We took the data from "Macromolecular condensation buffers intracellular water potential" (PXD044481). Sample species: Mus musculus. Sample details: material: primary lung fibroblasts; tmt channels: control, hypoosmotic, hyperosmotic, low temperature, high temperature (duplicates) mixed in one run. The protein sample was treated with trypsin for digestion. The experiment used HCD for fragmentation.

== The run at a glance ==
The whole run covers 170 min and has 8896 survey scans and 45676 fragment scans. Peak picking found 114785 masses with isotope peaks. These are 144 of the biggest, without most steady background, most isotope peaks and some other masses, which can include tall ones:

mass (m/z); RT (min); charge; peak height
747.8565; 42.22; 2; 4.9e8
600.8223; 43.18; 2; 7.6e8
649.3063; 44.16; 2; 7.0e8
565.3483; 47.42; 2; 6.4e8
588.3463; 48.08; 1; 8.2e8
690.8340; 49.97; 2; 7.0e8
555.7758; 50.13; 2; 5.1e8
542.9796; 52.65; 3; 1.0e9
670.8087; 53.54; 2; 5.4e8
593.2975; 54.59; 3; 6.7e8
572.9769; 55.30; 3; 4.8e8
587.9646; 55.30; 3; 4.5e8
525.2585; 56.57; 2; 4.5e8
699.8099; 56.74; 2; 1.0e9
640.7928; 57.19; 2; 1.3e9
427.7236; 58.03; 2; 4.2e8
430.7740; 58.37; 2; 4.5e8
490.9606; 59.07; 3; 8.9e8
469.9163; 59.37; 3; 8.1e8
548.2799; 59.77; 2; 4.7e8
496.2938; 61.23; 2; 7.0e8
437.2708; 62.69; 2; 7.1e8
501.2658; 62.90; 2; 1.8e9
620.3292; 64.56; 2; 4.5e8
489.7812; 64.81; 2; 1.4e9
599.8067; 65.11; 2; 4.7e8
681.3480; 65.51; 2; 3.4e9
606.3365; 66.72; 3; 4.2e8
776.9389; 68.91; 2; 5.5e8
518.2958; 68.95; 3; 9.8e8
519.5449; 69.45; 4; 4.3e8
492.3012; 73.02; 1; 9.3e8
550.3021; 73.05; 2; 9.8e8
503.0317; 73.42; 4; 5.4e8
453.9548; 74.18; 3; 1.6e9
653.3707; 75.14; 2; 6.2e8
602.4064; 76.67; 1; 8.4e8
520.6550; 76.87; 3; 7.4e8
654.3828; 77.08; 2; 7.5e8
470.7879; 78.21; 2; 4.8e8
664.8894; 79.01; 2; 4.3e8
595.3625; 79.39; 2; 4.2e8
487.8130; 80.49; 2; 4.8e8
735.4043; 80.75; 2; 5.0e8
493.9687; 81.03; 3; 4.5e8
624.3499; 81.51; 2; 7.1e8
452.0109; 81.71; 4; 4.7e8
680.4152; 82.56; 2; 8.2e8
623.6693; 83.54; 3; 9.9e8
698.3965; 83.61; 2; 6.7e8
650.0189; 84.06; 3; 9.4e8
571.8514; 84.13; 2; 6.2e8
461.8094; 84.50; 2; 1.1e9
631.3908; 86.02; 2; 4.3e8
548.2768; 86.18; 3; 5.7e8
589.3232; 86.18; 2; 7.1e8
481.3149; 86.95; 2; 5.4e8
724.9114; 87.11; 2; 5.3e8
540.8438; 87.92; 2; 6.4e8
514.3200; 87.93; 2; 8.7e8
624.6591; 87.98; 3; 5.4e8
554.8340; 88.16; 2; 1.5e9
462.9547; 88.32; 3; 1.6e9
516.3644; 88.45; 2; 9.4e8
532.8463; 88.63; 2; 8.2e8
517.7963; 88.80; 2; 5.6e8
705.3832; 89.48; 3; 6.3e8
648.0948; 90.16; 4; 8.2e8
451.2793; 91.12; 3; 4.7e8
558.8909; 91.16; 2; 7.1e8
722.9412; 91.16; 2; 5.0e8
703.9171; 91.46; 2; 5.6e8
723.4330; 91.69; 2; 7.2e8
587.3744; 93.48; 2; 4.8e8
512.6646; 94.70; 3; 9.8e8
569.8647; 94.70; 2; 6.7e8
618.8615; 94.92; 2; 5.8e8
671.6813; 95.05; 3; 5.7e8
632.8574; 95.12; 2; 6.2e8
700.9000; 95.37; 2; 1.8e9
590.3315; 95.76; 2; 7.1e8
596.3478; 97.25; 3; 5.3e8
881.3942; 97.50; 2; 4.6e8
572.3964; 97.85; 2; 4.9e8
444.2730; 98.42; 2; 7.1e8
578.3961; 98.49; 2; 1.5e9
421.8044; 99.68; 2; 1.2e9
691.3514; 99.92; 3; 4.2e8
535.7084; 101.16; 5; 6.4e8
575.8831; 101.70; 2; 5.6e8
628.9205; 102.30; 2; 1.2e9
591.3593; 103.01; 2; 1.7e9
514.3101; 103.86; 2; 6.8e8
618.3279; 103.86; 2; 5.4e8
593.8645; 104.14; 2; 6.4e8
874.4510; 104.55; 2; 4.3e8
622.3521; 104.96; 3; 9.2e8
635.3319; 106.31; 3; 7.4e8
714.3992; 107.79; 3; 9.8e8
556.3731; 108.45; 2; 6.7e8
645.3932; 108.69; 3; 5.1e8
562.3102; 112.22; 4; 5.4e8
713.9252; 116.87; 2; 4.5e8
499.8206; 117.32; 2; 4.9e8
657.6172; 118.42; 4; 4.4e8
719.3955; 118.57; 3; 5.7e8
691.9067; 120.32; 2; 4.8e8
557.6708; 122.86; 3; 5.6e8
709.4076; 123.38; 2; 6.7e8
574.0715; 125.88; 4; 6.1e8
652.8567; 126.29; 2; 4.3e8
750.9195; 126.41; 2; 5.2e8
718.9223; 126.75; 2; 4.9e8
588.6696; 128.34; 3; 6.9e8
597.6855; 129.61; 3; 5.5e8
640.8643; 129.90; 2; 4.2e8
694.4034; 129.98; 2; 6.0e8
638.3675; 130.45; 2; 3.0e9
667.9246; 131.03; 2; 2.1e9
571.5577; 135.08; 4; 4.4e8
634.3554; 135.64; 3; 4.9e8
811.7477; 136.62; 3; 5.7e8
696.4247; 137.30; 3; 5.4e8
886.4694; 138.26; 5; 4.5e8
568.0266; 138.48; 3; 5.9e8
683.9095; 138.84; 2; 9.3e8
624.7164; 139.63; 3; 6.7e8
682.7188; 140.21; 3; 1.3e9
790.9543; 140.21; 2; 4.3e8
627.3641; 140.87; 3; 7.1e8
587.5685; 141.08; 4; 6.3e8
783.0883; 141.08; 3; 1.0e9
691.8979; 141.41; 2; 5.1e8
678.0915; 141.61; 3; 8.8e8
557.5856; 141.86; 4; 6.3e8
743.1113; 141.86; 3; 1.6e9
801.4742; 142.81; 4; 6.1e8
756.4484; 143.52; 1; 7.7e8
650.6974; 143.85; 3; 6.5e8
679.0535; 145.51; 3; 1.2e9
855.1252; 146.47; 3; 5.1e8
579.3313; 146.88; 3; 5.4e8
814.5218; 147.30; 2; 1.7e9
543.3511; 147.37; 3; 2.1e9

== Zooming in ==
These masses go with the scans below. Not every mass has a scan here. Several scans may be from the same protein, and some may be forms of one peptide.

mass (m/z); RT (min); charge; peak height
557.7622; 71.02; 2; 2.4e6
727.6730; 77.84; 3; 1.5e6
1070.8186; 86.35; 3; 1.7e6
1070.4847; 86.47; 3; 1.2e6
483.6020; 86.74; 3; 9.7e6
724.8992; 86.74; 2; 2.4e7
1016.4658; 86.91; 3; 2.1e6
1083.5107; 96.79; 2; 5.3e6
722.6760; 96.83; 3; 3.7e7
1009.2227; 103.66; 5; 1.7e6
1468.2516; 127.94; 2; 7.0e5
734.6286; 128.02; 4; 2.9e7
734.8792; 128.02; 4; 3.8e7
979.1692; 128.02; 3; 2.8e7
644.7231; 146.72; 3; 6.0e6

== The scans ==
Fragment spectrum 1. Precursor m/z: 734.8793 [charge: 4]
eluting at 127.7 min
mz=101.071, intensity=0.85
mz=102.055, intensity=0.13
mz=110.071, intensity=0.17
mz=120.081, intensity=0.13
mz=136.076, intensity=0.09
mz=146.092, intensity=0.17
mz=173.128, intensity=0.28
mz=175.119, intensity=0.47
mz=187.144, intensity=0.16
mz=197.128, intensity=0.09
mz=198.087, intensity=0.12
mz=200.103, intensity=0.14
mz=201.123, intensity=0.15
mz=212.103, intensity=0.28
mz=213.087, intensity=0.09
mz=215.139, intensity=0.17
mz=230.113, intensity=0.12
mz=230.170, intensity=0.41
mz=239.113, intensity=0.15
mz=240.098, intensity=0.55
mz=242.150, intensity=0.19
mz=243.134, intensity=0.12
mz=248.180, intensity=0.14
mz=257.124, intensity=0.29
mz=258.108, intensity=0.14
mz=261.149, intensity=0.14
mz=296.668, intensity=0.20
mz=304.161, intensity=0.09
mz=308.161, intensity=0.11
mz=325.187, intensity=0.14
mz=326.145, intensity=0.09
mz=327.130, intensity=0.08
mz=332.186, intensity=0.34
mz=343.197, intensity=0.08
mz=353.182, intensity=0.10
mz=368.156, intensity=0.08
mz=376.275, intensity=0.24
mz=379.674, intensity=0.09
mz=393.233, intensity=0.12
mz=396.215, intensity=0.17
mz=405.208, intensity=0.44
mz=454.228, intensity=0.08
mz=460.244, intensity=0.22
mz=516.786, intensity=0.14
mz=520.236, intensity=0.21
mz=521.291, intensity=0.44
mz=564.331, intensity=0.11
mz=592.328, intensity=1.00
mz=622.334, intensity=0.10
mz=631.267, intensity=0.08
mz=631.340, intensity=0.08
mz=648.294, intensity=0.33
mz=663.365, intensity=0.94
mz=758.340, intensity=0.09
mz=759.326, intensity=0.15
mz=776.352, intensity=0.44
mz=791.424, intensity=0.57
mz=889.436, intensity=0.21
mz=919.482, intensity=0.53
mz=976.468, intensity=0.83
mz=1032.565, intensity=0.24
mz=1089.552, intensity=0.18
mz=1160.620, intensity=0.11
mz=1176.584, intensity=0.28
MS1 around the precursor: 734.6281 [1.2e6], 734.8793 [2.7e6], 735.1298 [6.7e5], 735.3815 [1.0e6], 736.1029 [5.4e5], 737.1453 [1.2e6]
Fragment ions: 175.119: y1 +R | 304.161: y2 +E | 405.208: y3 +T | 520.236: y4 +D | 648.294: y5 +Q | 776.352: y6 +Q | 889.436: y7 +L | 976.468: y8 +S | 1089.552: y9 +I | 1176.584: y10 +S | 393.233: b1 +[+229.1629]-Y | 521.291: b2 +Q | 592.328: b3 +A | 663.365: b4 +A | 791.424: b5 +Q | 919.482: b6 +Q | 1032.565: b7 +L | 1160.620: b8 +Q | 631.267: y5-NH3 | 758.340: y6-H2O | 759.326: y6-NH3 | 379.674: y6-H2O++ | 564.331: a3 | 173.128: internal SI-CO | 187.144: internal TL-CO | 197.128: internal TL-H2O | 200.103: internal QA | 201.123: internal SI | 212.103: internal QT-H2O | 215.139: internal TL | 230.113: internal QT | 240.098: internal EQ-H2O | 242.150: internal QL | 243.134: internal LE | 257.124: internal QQ | 258.108: internal EQ | 325.187: internal LQT-H2O | 343.197: internal LQT | 101.071: imm(Q) | 102.055: imm(E) | 136.076: imm(Y) | 230.170: whole tag
Sequence: [+229.1629]-YQAAQQLQTLEQQSISLQQDTER picked at isotope +1
Reliability: 98%
From: Laminin subunit alpha-5 (Lama5, Q61001)

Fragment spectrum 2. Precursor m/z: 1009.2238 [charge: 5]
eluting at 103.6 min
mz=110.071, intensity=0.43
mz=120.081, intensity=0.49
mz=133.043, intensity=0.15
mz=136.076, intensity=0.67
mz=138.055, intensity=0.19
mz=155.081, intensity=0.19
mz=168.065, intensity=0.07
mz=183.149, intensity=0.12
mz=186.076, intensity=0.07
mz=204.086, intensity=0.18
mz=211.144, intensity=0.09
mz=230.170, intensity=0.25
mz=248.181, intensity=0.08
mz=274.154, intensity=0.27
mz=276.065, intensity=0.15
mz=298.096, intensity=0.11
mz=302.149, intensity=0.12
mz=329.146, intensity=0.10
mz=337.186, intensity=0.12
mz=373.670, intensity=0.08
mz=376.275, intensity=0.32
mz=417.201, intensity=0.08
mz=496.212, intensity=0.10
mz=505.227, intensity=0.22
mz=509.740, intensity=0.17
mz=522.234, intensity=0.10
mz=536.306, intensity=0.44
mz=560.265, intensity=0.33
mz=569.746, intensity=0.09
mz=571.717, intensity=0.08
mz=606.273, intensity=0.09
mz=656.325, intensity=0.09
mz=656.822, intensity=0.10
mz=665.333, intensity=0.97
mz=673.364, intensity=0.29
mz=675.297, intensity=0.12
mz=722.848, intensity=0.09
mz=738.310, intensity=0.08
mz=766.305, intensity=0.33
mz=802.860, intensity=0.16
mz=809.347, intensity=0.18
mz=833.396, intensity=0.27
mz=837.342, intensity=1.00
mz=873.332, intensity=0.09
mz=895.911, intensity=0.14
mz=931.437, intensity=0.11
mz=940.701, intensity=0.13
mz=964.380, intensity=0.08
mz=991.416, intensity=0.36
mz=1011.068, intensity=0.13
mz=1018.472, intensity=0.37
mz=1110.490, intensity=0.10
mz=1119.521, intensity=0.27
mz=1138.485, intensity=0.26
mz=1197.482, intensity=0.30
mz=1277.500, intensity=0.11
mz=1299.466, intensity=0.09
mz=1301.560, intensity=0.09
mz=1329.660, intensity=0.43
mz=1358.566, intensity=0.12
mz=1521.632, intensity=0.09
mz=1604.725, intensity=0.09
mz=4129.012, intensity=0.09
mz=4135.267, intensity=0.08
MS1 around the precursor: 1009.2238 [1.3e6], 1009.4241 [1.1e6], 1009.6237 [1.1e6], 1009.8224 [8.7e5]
Fragment ions: 376.275: y1 +K[+229.1629] | 536.306: y2 +C[+57.0215] | 673.364: y3 +H | 337.186: y3++ | 833.396: y4 +C[+57.0215] | 417.201: y4++ | 1018.472: y6 +GQ | 509.740: y6++ | 1119.521: y7 +T | 560.265: y7++ | 1329.660: y9 +PL | 665.333: y9++ | 722.848: y10++ +D | 1604.725: y11 +C[+57.0215] | 802.860: y11++ | 895.911: y13++ +SV | 931.437: y14++ +A | 505.227: b2 +[+229.1629]-C[+57.0215]D | 606.273: b3 +T | 766.305: b4 +C[+57.0215] | 837.342: b5 +A | 991.416: b7 +PG | 1138.485: b8 +F | 1358.566: b10 +YG | 1521.632: b11 +Y | 1197.482: b18++ | 1277.500: b19++ +C[+57.0215] | 940.701: b21+++ +HE | 964.380: b22+++ +A | 656.325: y9-H2O++ | 656.822: y9-NH3++ | 738.310: a4 | 809.347: a5 | 1110.490: a8 | 155.081: internal PG | 183.149: internal PL-CO | 211.144: internal PL | 276.065: internal C[+57.0215]D | 298.096: internal C[+57.0215]H | 302.149: internal PGF | 522.234: internal PGFYG | 110.071: imm(H) | 120.081: imm(F) | 133.043: imm(C(cam)) | 136.076: imm(Y) | 230.170: whole tag
Sequence: [+229.1629]-C[+57.0215]DTC[+57.0215]APGFYGYPSC[+57.0215]RPC[+57.0215]DC[+57.0215]HEAGTMASVC[+57.0215]DPLTGQC[+57.0215]HC[+57.0215]K[+229.1629] picked at isotope +1
Reliability: 99%
From: Laminin subunit alpha-5 (Lama5, Q61001)

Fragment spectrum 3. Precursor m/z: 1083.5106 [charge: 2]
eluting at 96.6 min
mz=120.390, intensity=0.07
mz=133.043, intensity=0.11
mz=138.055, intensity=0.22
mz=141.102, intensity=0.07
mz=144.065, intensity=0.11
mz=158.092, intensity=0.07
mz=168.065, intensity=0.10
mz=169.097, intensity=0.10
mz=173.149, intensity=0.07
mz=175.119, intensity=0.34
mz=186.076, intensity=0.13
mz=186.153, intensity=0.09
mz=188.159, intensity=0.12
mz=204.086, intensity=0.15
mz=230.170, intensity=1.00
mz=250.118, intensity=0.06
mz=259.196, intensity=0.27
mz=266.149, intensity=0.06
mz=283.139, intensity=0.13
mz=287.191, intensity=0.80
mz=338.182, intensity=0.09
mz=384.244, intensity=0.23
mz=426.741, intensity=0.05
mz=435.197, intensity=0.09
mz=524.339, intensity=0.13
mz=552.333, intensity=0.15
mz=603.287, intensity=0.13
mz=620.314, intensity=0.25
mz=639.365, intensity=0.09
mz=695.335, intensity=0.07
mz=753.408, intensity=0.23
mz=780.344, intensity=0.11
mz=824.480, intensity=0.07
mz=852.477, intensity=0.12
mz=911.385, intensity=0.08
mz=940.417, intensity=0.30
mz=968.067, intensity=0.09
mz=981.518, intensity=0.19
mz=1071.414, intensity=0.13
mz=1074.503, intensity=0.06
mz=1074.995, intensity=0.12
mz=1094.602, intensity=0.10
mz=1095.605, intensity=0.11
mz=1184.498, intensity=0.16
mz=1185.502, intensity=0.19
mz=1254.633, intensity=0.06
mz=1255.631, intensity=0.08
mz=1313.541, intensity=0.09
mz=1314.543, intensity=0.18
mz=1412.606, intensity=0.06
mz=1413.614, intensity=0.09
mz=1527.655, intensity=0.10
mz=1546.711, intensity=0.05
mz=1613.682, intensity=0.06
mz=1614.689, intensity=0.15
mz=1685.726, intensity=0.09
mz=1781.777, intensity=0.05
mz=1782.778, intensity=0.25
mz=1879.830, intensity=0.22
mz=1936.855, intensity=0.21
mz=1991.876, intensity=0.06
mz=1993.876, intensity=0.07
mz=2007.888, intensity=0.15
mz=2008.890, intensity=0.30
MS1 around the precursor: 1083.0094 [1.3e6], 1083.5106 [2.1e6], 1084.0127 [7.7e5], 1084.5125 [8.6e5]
Fragment ions: 175.119: y1 +R | 338.182: y2 +Y | 620.314: y5 +PAN | 780.344: y6 +C[+57.0215] | 911.385: y7 +M | 1071.414: y8 +C[+57.0215] | 1184.498: y9 +L | 1313.541: y10 +E | 1412.606: y11 +V | 1613.682: y13 +SN | 1781.777: y15 +PA | 287.191: b1 +[+229.1629]-G | 384.244: b2 +P | 552.333: b4 +PA | 639.365: b5 +S | 753.408: b6 +N | 852.477: b7 +V | 981.518: b8 +E | 1094.602: b9 +L | 1254.633: b10 +C[+57.0215] | 158.092: y1-NH3 | 435.197: y3-NH3 | 603.287: y5-NH3 | 259.196: a1 | 524.339: a4 | 824.480: a7 | 1074.503: p-NH3++ | 141.102: internal PA-CO | 169.097: internal PA | 266.149: internal PPA | 283.139: internal PAN | 133.043: imm(C(cam)) | 230.170: whole tag | 1095.605: b9 isotope | 1185.502: y9 isotope | 1255.631: b10 isotope | 1314.543: y10 isotope | 1413.614: y11 isotope | 1614.689: y13 isotope | 1782.778: y15 isotope
Sequence: [+229.1629]-GPPASNVELC[+57.0215]MC[+57.0215]PANYR picked at isotope +1
Reliability: 99%
From: Laminin subunit alpha-5 (Lama5, Q61001)

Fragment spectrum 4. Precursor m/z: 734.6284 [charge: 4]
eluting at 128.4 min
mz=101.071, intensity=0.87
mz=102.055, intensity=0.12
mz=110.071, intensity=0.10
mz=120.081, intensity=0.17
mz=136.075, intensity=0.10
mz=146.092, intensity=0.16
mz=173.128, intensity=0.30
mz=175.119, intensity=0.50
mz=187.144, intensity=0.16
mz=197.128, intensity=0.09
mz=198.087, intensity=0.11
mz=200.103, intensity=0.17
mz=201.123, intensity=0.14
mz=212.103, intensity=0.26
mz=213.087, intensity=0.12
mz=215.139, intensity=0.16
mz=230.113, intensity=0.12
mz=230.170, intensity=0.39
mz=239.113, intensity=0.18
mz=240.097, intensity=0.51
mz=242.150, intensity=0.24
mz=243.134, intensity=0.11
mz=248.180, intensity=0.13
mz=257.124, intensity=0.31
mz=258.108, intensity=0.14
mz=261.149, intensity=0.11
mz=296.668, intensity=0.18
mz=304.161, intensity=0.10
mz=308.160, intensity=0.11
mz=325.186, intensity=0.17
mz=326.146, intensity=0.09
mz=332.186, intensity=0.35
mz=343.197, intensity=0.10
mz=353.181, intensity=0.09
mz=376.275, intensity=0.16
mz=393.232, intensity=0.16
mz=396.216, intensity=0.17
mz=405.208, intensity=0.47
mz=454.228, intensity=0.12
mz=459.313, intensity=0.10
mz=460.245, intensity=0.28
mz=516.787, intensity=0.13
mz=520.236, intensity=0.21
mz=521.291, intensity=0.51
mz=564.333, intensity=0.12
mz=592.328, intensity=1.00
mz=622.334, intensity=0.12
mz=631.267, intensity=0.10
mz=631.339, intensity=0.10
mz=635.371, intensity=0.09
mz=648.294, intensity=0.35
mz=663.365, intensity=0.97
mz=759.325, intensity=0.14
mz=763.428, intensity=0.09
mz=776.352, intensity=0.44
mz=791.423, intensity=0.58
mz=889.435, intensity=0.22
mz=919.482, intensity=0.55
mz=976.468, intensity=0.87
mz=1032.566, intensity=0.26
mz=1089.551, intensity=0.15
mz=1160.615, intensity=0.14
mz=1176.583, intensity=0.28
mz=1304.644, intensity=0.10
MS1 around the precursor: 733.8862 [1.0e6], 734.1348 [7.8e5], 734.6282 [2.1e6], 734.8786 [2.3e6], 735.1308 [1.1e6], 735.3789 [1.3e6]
Fragment ions: 175.119: y1 +R | 304.161: y2 +E | 405.208: y3 +T | 520.236: y4 +D | 648.294: y5 +Q | 776.352: y6 +Q | 889.435: y7 +L | 976.468: y8 +S | 1089.551: y9 +I | 1176.583: y10 +S | 1304.644: y11 +Q | 393.232: b1 +[+229.1629]-Y | 521.291: b2 +Q | 592.328: b3 +A | 663.365: b4 +A | 791.423: b5 +Q | 919.482: b6 +Q | 1032.566: b7 +L | 1160.615: b8 +Q | 631.267: y5-NH3 | 759.325: y6-NH3 | 564.333: a3 | 635.371: a4 | 763.428: a5 | 173.128: internal SI-CO | 187.144: internal TL-CO | 197.128: internal TL-H2O | 200.103: internal QA | 201.123: internal SI | 212.103: internal QT-H2O | 215.139: internal TL | 230.113: internal QT | 240.097: internal EQ-H2O | 242.150: internal QL | 243.134: internal LE | 257.124: internal QQ | 258.108: internal EQ | 325.186: internal LQT-H2O | 343.197: internal LQT | 101.071: imm(Q) | 102.055: imm(E) | 136.075: imm(Y) | 230.170: whole tag
Sequence: [+229.1629]-YQAAQQLQTLEQQSISLQQDTER
Reliability: 99%
From: Laminin subunit alpha-5 (Lama5, Q61001)

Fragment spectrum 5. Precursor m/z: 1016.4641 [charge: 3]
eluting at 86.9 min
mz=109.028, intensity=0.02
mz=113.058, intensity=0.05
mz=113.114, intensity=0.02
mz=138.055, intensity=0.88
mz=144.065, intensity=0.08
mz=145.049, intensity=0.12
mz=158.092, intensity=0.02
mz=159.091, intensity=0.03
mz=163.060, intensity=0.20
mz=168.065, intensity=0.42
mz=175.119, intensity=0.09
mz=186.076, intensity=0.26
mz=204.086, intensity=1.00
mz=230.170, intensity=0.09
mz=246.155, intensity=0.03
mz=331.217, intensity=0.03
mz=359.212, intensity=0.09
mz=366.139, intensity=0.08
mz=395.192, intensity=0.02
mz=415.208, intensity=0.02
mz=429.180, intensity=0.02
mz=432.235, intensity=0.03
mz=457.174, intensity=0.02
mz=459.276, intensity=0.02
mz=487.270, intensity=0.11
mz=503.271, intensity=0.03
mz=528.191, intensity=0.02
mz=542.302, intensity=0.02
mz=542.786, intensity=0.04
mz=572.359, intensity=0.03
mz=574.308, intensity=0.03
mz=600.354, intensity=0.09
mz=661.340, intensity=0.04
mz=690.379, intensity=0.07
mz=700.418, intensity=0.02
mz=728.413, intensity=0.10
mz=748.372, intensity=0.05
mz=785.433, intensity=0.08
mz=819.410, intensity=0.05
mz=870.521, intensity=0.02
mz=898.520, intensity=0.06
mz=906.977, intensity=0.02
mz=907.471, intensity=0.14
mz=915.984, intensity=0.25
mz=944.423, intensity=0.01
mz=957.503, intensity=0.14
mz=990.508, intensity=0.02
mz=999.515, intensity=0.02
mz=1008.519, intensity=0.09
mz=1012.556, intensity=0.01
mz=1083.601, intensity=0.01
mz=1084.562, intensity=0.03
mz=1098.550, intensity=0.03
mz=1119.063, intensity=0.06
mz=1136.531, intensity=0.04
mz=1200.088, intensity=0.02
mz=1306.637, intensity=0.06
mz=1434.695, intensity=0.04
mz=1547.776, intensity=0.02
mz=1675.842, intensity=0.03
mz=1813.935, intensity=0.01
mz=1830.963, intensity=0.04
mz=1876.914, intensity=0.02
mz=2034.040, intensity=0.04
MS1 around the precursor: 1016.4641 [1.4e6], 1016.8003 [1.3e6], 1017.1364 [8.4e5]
Fragment ions: 175.119: y1 +R | 246.155: y2 +A | 432.235: y3 +W | 503.271: y4 +A | 574.308: y5 +A | 661.340: y6 +S | 748.372: y7 +S | 819.410: y8 +A | 359.212: b1 +[+229.1629]-E | 487.270: b2 +Q | 600.354: b3 +L | 728.413: b4 +Q | 785.433: b5 +G | 898.520: b6 +I | 1012.556: b7 +N | 1083.601: b8 +A | 158.092: y1-NH3 | 415.208: y3-NH3 | 331.217: a1 | 459.276: a2 | 572.359: a3 | 700.418: a4 | 870.521: a6 | 138.055: oxonium HexNAc fragment | 144.065: oxonium HexNAc fragment | 168.065: oxonium HexNAc-2H2O | 186.076: oxonium HexNAc-H2O | 204.086: oxonium HexNAc | 366.139: oxonium HexHexNAc | 528.191: oxonium Hex2HexNAc | 915.984: Y0++ | 1119.063: Y2++ | 1200.088: Y3++ | 1830.963: Y0 | 2034.040: Y1 | 159.091: imm(W) | 230.170: whole tag
Sequence: [+229.1629]-EQLQGIN[+1216.4229]ASSAAWAR
Reliability: 90%
From: Laminin subunit alpha-5 (Lama5, Q61001)

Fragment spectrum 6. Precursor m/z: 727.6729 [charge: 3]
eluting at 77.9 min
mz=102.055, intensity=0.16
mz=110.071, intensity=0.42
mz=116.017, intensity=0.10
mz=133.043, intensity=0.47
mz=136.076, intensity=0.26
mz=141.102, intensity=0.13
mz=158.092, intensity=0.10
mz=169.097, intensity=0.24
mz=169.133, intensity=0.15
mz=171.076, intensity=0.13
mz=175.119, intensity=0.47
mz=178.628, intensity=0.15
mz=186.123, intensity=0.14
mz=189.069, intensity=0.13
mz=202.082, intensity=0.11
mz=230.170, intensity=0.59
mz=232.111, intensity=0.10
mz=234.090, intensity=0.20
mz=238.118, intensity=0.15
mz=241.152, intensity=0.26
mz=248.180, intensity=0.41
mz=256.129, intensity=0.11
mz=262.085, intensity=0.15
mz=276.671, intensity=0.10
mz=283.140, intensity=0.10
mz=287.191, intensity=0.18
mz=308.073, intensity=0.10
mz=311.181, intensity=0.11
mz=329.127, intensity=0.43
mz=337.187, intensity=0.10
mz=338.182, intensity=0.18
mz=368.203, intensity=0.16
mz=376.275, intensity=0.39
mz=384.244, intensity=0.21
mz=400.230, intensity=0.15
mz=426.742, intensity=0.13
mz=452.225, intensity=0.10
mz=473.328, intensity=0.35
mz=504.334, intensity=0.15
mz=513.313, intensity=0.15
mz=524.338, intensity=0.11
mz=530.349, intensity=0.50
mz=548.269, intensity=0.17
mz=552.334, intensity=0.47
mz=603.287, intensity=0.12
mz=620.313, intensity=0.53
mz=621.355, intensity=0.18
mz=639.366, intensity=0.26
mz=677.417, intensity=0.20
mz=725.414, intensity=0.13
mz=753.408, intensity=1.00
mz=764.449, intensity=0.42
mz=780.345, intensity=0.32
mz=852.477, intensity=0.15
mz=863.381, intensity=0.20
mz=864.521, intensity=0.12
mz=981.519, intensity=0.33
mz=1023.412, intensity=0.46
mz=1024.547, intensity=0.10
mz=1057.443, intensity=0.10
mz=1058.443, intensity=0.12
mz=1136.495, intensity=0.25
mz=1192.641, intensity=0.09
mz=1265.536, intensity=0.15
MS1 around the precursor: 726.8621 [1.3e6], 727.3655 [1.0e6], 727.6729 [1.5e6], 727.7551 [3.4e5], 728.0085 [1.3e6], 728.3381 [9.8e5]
Fragment ions: 175.119: y1 +R | 338.182: y2 +Y | 452.225: y3 +N | 620.313: y5 +PA | 780.345: y6 +C[+57.0215] | 287.191: b1 +[+229.1629]-G | 384.244: b2 +P | 552.334: b4 +PA | 639.366: b5 +S | 753.408: b6 +N | 852.477: b7 +V | 981.519: b8 +E | 158.092: y1-NH3 | 603.287: y5-NH3 | 863.381: y7-CH4SO | 1023.412: y8-CH4SO | 1136.495: y9-CH4SO | 1265.536: y10-CH4SO | 621.355: b5-H2O | 524.338: a4 | 725.414: a6 | 238.118: internal PAS-H2O | 256.129: internal PAS | 283.140: internal PAN | 329.127: internal C[+57.0215]PA | 102.055: imm(E) | 133.043: imm(C(cam)) | 136.076: imm(Y) | 230.170: whole tag
Sequence: [+229.1629]-GPPASNVELC[+57.0215]M[+15.9949]C[+57.0215]PANYR
Reliability: 99%
From: Laminin subunit alpha-5 (Lama5, Q61001)

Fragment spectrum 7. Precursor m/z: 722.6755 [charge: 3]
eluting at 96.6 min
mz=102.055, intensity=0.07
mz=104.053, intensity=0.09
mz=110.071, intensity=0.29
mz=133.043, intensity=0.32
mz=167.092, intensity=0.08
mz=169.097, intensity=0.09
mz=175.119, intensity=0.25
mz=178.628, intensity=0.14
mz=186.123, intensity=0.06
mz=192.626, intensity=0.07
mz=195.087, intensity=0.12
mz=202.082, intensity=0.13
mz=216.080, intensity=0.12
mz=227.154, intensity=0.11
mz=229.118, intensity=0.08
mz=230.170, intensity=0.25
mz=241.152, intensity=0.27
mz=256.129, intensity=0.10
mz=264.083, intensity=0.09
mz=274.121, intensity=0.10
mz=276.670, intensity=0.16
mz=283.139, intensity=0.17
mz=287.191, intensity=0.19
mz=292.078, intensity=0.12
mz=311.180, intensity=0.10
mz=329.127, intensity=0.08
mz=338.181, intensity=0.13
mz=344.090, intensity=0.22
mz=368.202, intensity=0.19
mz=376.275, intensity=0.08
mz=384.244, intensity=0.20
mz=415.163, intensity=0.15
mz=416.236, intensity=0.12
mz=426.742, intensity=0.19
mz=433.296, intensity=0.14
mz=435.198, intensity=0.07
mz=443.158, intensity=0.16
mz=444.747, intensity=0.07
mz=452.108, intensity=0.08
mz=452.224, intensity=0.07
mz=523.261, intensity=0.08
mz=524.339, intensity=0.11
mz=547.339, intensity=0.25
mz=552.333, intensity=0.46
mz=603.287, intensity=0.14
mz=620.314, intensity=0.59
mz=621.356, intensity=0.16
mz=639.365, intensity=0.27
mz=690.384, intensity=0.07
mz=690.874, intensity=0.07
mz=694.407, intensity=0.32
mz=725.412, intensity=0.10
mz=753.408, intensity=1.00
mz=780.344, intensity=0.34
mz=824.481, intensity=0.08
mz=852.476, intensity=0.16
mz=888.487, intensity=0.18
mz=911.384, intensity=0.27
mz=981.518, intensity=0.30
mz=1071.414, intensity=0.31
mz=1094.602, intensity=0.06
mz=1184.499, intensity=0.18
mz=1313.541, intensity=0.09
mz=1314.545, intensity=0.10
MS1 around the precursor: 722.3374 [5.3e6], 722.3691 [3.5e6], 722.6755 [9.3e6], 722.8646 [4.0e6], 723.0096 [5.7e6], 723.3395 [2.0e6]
Fragment ions: 175.119: y1 +R | 338.181: y2 +Y | 452.224: y3 +N | 523.261: y4 +A | 620.314: y5 +P | 780.344: y6 +C[+57.0215] | 911.384: y7 +M | 1071.414: y8 +C[+57.0215] | 1184.499: y9 +L | 1313.541: y10 +E | 287.191: b1 +[+229.1629]-G | 384.244: b2 +P | 552.333: b4 +PA | 639.365: b5 +S | 753.408: b6 +N | 852.476: b7 +V | 981.518: b8 +E | 1094.602: b9 +L | 435.198: y3-NH3 | 603.287: y5-NH3 | 621.356: b5-H2O | 524.339: a4 | 725.412: a6 | 824.481: a7 | 169.097: internal PA | 202.082: internal SN | 229.118: internal VE | 256.129: internal PAS | 264.083: internal C[+57.0215]M-CO | 274.121: internal LC[+57.0215] | 283.139: internal PAN | 292.078: internal C[+57.0215]M | 329.127: internal C[+57.0215]PA | 452.108: internal C[+57.0215]MC[+57.0215] | 102.055: imm(E) | 104.053: imm(M) | 133.043: imm(C(cam)) | 230.170: whole tag | 1314.545: y10 isotope
Sequence: [+229.1629]-GPPASNVELC[+57.0215]MC[+57.0215]PANYR picked at isotope +1
Reliability: 99%
From: Laminin subunit alpha-5 (Lama5, Q61001)

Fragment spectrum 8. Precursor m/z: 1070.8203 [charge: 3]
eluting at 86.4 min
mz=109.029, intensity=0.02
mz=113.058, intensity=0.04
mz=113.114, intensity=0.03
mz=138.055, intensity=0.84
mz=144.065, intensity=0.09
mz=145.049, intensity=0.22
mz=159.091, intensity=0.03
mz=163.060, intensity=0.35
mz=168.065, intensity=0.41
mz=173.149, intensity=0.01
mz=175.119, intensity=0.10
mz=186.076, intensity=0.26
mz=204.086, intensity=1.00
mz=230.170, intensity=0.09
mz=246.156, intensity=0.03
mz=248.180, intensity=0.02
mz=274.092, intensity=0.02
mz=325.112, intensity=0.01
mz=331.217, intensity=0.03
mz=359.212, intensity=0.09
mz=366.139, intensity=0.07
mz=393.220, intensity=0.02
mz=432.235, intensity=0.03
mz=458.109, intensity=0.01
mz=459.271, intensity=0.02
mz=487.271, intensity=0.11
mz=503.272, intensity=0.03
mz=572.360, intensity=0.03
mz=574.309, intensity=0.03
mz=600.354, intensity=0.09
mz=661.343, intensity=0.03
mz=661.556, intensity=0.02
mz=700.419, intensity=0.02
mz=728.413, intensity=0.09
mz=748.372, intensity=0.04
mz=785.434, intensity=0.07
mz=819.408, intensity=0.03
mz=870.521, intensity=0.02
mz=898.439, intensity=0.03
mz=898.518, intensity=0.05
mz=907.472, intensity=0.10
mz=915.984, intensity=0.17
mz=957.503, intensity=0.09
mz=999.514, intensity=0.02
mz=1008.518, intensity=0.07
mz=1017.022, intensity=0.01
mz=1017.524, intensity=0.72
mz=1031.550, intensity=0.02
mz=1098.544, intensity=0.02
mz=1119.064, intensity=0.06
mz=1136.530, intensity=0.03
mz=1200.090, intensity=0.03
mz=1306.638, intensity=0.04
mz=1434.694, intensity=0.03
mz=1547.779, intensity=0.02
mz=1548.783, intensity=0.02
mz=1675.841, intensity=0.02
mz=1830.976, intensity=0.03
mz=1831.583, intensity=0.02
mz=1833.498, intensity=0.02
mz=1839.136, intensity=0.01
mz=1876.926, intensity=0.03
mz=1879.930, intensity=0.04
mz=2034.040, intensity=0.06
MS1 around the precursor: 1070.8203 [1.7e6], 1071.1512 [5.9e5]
Fragment ions: 175.119: y1 +R | 246.156: y2 +A | 432.235: y3 +W | 503.272: y4 +A | 574.309: y5 +A | 661.343: y6 +S | 748.372: y7 +S | 819.408: y8 +A | 359.212: b1 +[+229.1629]-E | 487.271: b2 +Q | 600.354: b3 +L | 728.413: b4 +Q | 785.434: b5 +G | 898.518: b6 +I | 331.217: a1 | 459.271: a2 | 572.360: a3 | 700.419: a4 | 870.521: a6 | 138.055: oxonium HexNAc fragment | 144.065: oxonium HexNAc fragment | 168.065: oxonium HexNAc-2H2O | 186.076: oxonium HexNAc-H2O | 204.086: oxonium HexNAc | 366.139: oxonium HexHexNAc | 915.984: Y0++ | 1017.524: Y1++ | 1119.064: Y2++ | 1200.090: Y3++ | 1830.976: Y0 | 2034.040: Y1 | 159.091: imm(W) | 230.170: whole tag
Sequence: [+229.1629]-EQLQGIN[+1378.4757]ASSAAWAR picked at isotope +1
Reliability: 90%
From: Laminin subunit alpha-5 (Lama5, Q61001)

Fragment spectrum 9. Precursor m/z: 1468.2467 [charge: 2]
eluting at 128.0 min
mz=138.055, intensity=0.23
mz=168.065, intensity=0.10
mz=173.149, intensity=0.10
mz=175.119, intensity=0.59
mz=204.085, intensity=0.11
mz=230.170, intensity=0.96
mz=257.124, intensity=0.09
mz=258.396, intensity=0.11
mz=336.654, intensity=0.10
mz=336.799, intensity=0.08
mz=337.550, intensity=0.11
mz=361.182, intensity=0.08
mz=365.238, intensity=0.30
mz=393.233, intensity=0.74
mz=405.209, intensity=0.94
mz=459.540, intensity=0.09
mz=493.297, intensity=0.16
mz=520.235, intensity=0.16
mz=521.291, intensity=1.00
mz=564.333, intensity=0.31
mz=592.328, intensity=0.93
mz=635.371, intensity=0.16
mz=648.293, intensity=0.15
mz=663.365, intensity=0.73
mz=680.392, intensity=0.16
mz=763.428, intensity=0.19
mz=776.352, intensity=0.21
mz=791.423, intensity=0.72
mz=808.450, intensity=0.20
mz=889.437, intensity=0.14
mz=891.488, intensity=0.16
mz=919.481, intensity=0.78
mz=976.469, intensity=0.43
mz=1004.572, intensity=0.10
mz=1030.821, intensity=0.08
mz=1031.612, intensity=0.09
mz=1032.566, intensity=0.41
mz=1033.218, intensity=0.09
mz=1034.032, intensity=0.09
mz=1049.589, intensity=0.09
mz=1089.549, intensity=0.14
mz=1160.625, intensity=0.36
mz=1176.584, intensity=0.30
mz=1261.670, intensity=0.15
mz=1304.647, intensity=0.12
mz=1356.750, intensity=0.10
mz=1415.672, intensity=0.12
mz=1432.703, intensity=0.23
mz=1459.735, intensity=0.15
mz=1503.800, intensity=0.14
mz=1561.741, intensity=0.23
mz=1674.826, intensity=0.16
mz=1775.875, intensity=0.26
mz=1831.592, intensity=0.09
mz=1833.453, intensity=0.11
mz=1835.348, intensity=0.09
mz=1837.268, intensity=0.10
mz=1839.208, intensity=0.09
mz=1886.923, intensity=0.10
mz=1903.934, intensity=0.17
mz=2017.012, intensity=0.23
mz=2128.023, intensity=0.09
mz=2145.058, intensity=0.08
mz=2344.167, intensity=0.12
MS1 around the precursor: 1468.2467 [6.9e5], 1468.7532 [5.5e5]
Same neutral mass as scan 4, in a different charge state and at about the same time. The peaks in common include that scan's y4, y5, y6, y7, y8, y9, y10 and y11.
Fragment ions: 175.119: y1 +R | 405.209: y3 +TE | 520.235: y4 +D | 648.293: y5 +Q | 776.352: y6 +Q | 889.437: y7 +L | 976.469: y8 +S | 1089.549: y9 +I | 1176.584: y10 +S | 1304.647: y11 +Q | 1432.703: y12 +Q | 1561.741: y13 +E | 1674.826: y14 +L | 1775.875: y15 +T | 1903.934: y16 +Q | 2017.012: y17 +L | 2145.058: y18 +Q | 2344.167: y20 +AQ | 393.233: b1 +[+229.1629]-Y | 521.291: b2 +Q | 592.328: b3 +A | 663.365: b4 +A | 791.423: b5 +Q | 919.481: b6 +Q | 1032.566: b7 +L | 1160.625: b8 +Q | 1261.670: b9 +T | 1503.800: b11 +LE | 1415.672: y12-NH3 | 1356.750: b10-H2O | 365.238: a1 | 493.297: a2 | 564.333: a3 | 635.371: a4 | 763.428: a5 | 891.488: a6 | 1004.572: a7 | 1459.735: p-NH3++ | 257.124: internal QQ | 230.170: whole tag
Sequence: [+229.1629]-YQAAQQLQTLEQQSISLQQDTER
Reliability: 99%
From: Laminin subunit alpha-5 (Lama5, Q61001)

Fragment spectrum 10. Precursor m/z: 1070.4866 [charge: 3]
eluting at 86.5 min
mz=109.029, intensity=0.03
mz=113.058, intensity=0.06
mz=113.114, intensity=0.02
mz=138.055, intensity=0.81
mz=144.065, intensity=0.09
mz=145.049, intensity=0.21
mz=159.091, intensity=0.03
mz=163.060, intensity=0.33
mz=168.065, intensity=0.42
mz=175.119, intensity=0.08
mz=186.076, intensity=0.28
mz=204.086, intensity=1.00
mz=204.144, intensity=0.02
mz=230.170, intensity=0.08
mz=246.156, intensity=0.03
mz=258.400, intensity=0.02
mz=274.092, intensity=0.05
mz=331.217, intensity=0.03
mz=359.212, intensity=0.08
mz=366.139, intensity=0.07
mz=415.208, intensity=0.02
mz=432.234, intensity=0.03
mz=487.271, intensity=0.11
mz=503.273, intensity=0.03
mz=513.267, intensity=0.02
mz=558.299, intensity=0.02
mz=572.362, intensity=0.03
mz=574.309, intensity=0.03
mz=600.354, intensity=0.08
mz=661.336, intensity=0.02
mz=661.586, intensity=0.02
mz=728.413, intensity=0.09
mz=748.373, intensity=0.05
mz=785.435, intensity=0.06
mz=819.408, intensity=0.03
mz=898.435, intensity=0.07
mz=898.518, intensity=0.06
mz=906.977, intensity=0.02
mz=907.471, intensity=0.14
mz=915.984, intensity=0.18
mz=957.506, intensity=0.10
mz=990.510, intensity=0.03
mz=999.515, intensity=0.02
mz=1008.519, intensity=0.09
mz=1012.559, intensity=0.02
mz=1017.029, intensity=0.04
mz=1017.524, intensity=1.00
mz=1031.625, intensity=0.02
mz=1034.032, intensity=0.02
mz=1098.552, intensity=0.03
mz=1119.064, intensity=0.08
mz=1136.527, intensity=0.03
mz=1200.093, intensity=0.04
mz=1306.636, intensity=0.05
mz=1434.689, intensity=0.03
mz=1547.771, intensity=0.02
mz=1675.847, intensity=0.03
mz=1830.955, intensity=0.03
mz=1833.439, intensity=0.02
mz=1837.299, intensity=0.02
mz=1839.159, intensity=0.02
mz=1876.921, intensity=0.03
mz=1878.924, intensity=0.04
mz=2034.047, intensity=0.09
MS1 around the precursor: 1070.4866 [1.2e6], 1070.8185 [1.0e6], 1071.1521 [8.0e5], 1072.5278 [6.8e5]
Fragment ions: 175.119: y1 +R | 246.156: y2 +A | 432.234: y3 +W | 503.273: y4 +A | 574.309: y5 +A | 661.336: y6 +S | 748.373: y7 +S | 819.408: y8 +A | 359.212: b1 +[+229.1629]-E | 487.271: b2 +Q | 600.354: b3 +L | 728.413: b4 +Q | 785.435: b5 +G | 898.518: b6 +I | 1012.559: b7 +N | 415.208: y3-NH3 | 331.217: a1 | 572.362: a3 | 138.055: oxonium HexNAc fragment | 144.065: oxonium HexNAc fragment | 168.065: oxonium HexNAc-2H2O | 186.076: oxonium HexNAc-H2O | 204.086: oxonium HexNAc | 366.139: oxonium HexHexNAc | 915.984: Y0++ | 1017.524: Y1++ | 1119.064: Y2++ | 1200.093: Y3++ | 1830.955: Y0 | 2034.047: Y1 | 159.091: imm(W) | 230.170: whole tag
Sequence: [+229.1629]-EQLQGIN[+1378.4757]ASSAAWAR
Reliability: 90%
From: Laminin subunit alpha-5 (Lama5, Q61001)

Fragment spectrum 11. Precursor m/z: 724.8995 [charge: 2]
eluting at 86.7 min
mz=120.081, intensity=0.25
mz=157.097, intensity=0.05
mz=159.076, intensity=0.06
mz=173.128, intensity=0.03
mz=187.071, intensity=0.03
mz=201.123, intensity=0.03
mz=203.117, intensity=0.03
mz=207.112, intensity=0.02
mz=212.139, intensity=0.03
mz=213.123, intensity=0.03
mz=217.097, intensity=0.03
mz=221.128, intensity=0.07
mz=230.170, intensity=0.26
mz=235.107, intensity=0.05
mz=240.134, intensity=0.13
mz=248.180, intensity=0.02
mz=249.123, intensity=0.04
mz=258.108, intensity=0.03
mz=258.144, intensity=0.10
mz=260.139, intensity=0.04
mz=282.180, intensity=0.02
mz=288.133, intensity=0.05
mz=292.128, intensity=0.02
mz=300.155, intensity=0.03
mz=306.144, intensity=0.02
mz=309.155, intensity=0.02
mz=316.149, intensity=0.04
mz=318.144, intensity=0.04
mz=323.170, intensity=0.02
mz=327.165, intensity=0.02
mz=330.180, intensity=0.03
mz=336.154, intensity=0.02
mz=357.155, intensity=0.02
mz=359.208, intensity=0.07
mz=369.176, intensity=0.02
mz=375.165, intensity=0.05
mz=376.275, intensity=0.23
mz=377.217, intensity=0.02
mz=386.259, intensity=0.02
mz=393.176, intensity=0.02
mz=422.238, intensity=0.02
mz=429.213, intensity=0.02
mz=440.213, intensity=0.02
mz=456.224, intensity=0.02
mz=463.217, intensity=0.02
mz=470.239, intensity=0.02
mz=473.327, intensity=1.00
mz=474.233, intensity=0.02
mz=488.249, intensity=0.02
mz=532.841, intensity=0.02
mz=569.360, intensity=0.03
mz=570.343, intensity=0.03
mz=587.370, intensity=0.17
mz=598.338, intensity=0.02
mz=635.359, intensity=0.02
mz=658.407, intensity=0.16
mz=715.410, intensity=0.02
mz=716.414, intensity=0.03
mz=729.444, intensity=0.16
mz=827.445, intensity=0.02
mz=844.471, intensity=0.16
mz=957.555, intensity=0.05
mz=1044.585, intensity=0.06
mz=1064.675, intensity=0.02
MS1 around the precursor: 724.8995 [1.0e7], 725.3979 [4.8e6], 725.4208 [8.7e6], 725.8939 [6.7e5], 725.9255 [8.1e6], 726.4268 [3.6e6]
Fragment ions: 376.275: y1 +K[+229.1629] | 473.327: y2 +P | 587.370: y3 +N | 658.407: y4 +A | 729.444: y5 +A | 844.471: y6 +D | 957.555: y7 +L | 1044.585: y8 +S | 157.097: b2 +VG | 258.144: b3 +T | 569.360: y3-H2O | 570.343: y3-NH3 | 827.445: y6-NH3 | 240.134: b3-H2O | 474.233: b5-H2O | 159.076: internal GT | 173.128: internal SL-CO | 187.071: internal DA | 201.123: internal SL | 207.112: internal FS-CO | 217.097: internal FS-H2O | 221.128: internal TF-CO | 235.107: internal FS | 249.123: internal TF | 258.108: internal DAA | 288.133: internal GTF-H2O | 300.155: internal LDA | 306.144: internal GTF | 316.149: internal SLD | 318.144: internal TFS-H2O | 336.154: internal TFS | 393.176: internal GTFS | 463.217: internal FSLD | 120.081: imm(F) | 230.170: whole tag
Sequence: VGTFSLDAANPK[+229.1629]
Reliability: 99%
From: Laminin subunit alpha-5 (Lama5, Q61001)

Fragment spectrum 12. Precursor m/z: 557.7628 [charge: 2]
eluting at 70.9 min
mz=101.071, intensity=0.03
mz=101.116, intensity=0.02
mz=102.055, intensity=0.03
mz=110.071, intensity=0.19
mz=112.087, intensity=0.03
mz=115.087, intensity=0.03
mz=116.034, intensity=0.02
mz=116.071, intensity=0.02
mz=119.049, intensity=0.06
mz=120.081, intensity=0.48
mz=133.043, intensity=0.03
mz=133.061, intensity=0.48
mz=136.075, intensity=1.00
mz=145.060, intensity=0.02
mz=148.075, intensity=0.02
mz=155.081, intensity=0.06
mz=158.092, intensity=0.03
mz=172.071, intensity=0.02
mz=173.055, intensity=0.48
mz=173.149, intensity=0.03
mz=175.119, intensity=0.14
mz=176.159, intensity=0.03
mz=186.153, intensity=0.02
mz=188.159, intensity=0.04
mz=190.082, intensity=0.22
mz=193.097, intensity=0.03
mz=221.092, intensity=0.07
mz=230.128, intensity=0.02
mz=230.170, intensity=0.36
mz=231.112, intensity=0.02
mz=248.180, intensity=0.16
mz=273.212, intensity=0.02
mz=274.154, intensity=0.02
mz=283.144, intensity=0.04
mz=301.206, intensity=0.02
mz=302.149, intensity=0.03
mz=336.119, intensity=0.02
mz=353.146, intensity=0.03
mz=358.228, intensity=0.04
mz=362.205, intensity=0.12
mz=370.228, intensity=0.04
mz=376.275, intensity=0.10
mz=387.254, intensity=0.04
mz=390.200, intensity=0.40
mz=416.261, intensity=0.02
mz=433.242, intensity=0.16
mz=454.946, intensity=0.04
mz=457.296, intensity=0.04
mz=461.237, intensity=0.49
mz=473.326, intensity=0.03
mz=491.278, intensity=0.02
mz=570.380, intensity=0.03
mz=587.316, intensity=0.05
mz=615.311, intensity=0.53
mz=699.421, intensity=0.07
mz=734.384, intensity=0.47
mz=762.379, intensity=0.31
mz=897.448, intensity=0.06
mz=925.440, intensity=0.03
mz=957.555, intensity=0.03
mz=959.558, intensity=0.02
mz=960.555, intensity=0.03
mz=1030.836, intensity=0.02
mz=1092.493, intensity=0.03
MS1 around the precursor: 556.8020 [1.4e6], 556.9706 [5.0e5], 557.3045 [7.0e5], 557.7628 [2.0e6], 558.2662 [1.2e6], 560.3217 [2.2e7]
Fragment ions: 133.061: y1 +N | 190.082: y2 +G | 353.146: y3 +Y | 390.200: b1 +[+229.1629]-C[+57.0215] | 461.237: b2 +A | 615.311: b4 +PG | 762.379: b5 +F | 925.440: b6 +Y | 116.034: y1-NH3 | 172.071: y2-H2O | 173.055: y2-NH3 | 336.119: y3-NH3 | 362.205: a1 | 433.242: a2 | 587.316: a4 | 734.384: a5 | 897.448: a6 | 155.081: internal PG | 193.097: internal YG-CO | 221.092: internal YG | 302.149: internal PGF | 120.081: imm(F) | 133.043: imm(C(cam)) | 136.075: imm(Y) | 230.170: whole tag
Sequence: [+229.1629]-C[+57.0215]APGFYGN
Reliability: 99%
From: Laminin subunit alpha-5 (Lama5, Q61001)

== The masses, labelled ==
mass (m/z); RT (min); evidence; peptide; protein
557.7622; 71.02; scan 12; [+229.1629]-C[+57.0215]APGFYGN; Lama5
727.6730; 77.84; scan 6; [+229.1629]-GPPASNVELC[+57.0215]M[+15.9949]C[+57.0215]PANYR; Lama5
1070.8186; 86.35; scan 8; [+229.1629]-EQLQGIN[+1378.4757]ASSAAWAR picked at isotope +1; Lama5
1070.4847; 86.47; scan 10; [+229.1629]-EQLQGIN[+1378.4757]ASSAAWAR; Lama5
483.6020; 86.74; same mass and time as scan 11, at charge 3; VGTFSLDAANPK[+229.1629]; Lama5
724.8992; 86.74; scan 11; VGTFSLDAANPK[+229.1629]; Lama5
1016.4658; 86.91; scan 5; [+229.1629]-EQLQGIN[+1216.4229]ASSAAWAR; Lama5
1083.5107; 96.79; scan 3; [+229.1629]-GPPASNVELC[+57.0215]MC[+57.0215]PANYR picked at isotope +1; Lama5
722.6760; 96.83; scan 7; [+229.1629]-GPPASNVELC[+57.0215]MC[+57.0215]PANYR picked at isotope +1; Lama5
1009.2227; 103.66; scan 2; [+229.1629]-C[+57.0215]DTC[+57.0215]APGFYGYPSC[+57.0215]RPC[+57.0215]DC[+57.0215]HEAGTMASVC[+57.0215]DPLTGQC[+57.0215]HC[+57.0215]K[+229.1629] picked at isotope +1; Lama5
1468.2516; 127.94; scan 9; [+229.1629]-YQAAQQLQTLEQQSISLQQDTER; Lama5
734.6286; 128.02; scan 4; [+229.1629]-YQAAQQLQTLEQQSISLQQDTER; Lama5
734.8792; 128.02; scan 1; [+229.1629]-YQAAQQLQTLEQQSISLQQDTER picked at isotope +1; Lama5
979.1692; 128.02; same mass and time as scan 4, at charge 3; [+229.1629]-YQAAQQLQTLEQQSISLQQDTER; Lama5
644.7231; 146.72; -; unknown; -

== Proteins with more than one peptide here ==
- Scans 1, 2, 3, 4, 5, 6, 7, 8, 9, 10, 11 and 12: 6 peptides of Laminin subunit alpha-5 (Lama5, Q61001). These scans cover residues 1566-1604, 1617-1628, 1823-1839, 2008-2015, 2192-2206 and 2229-2251 of its 3718 residues.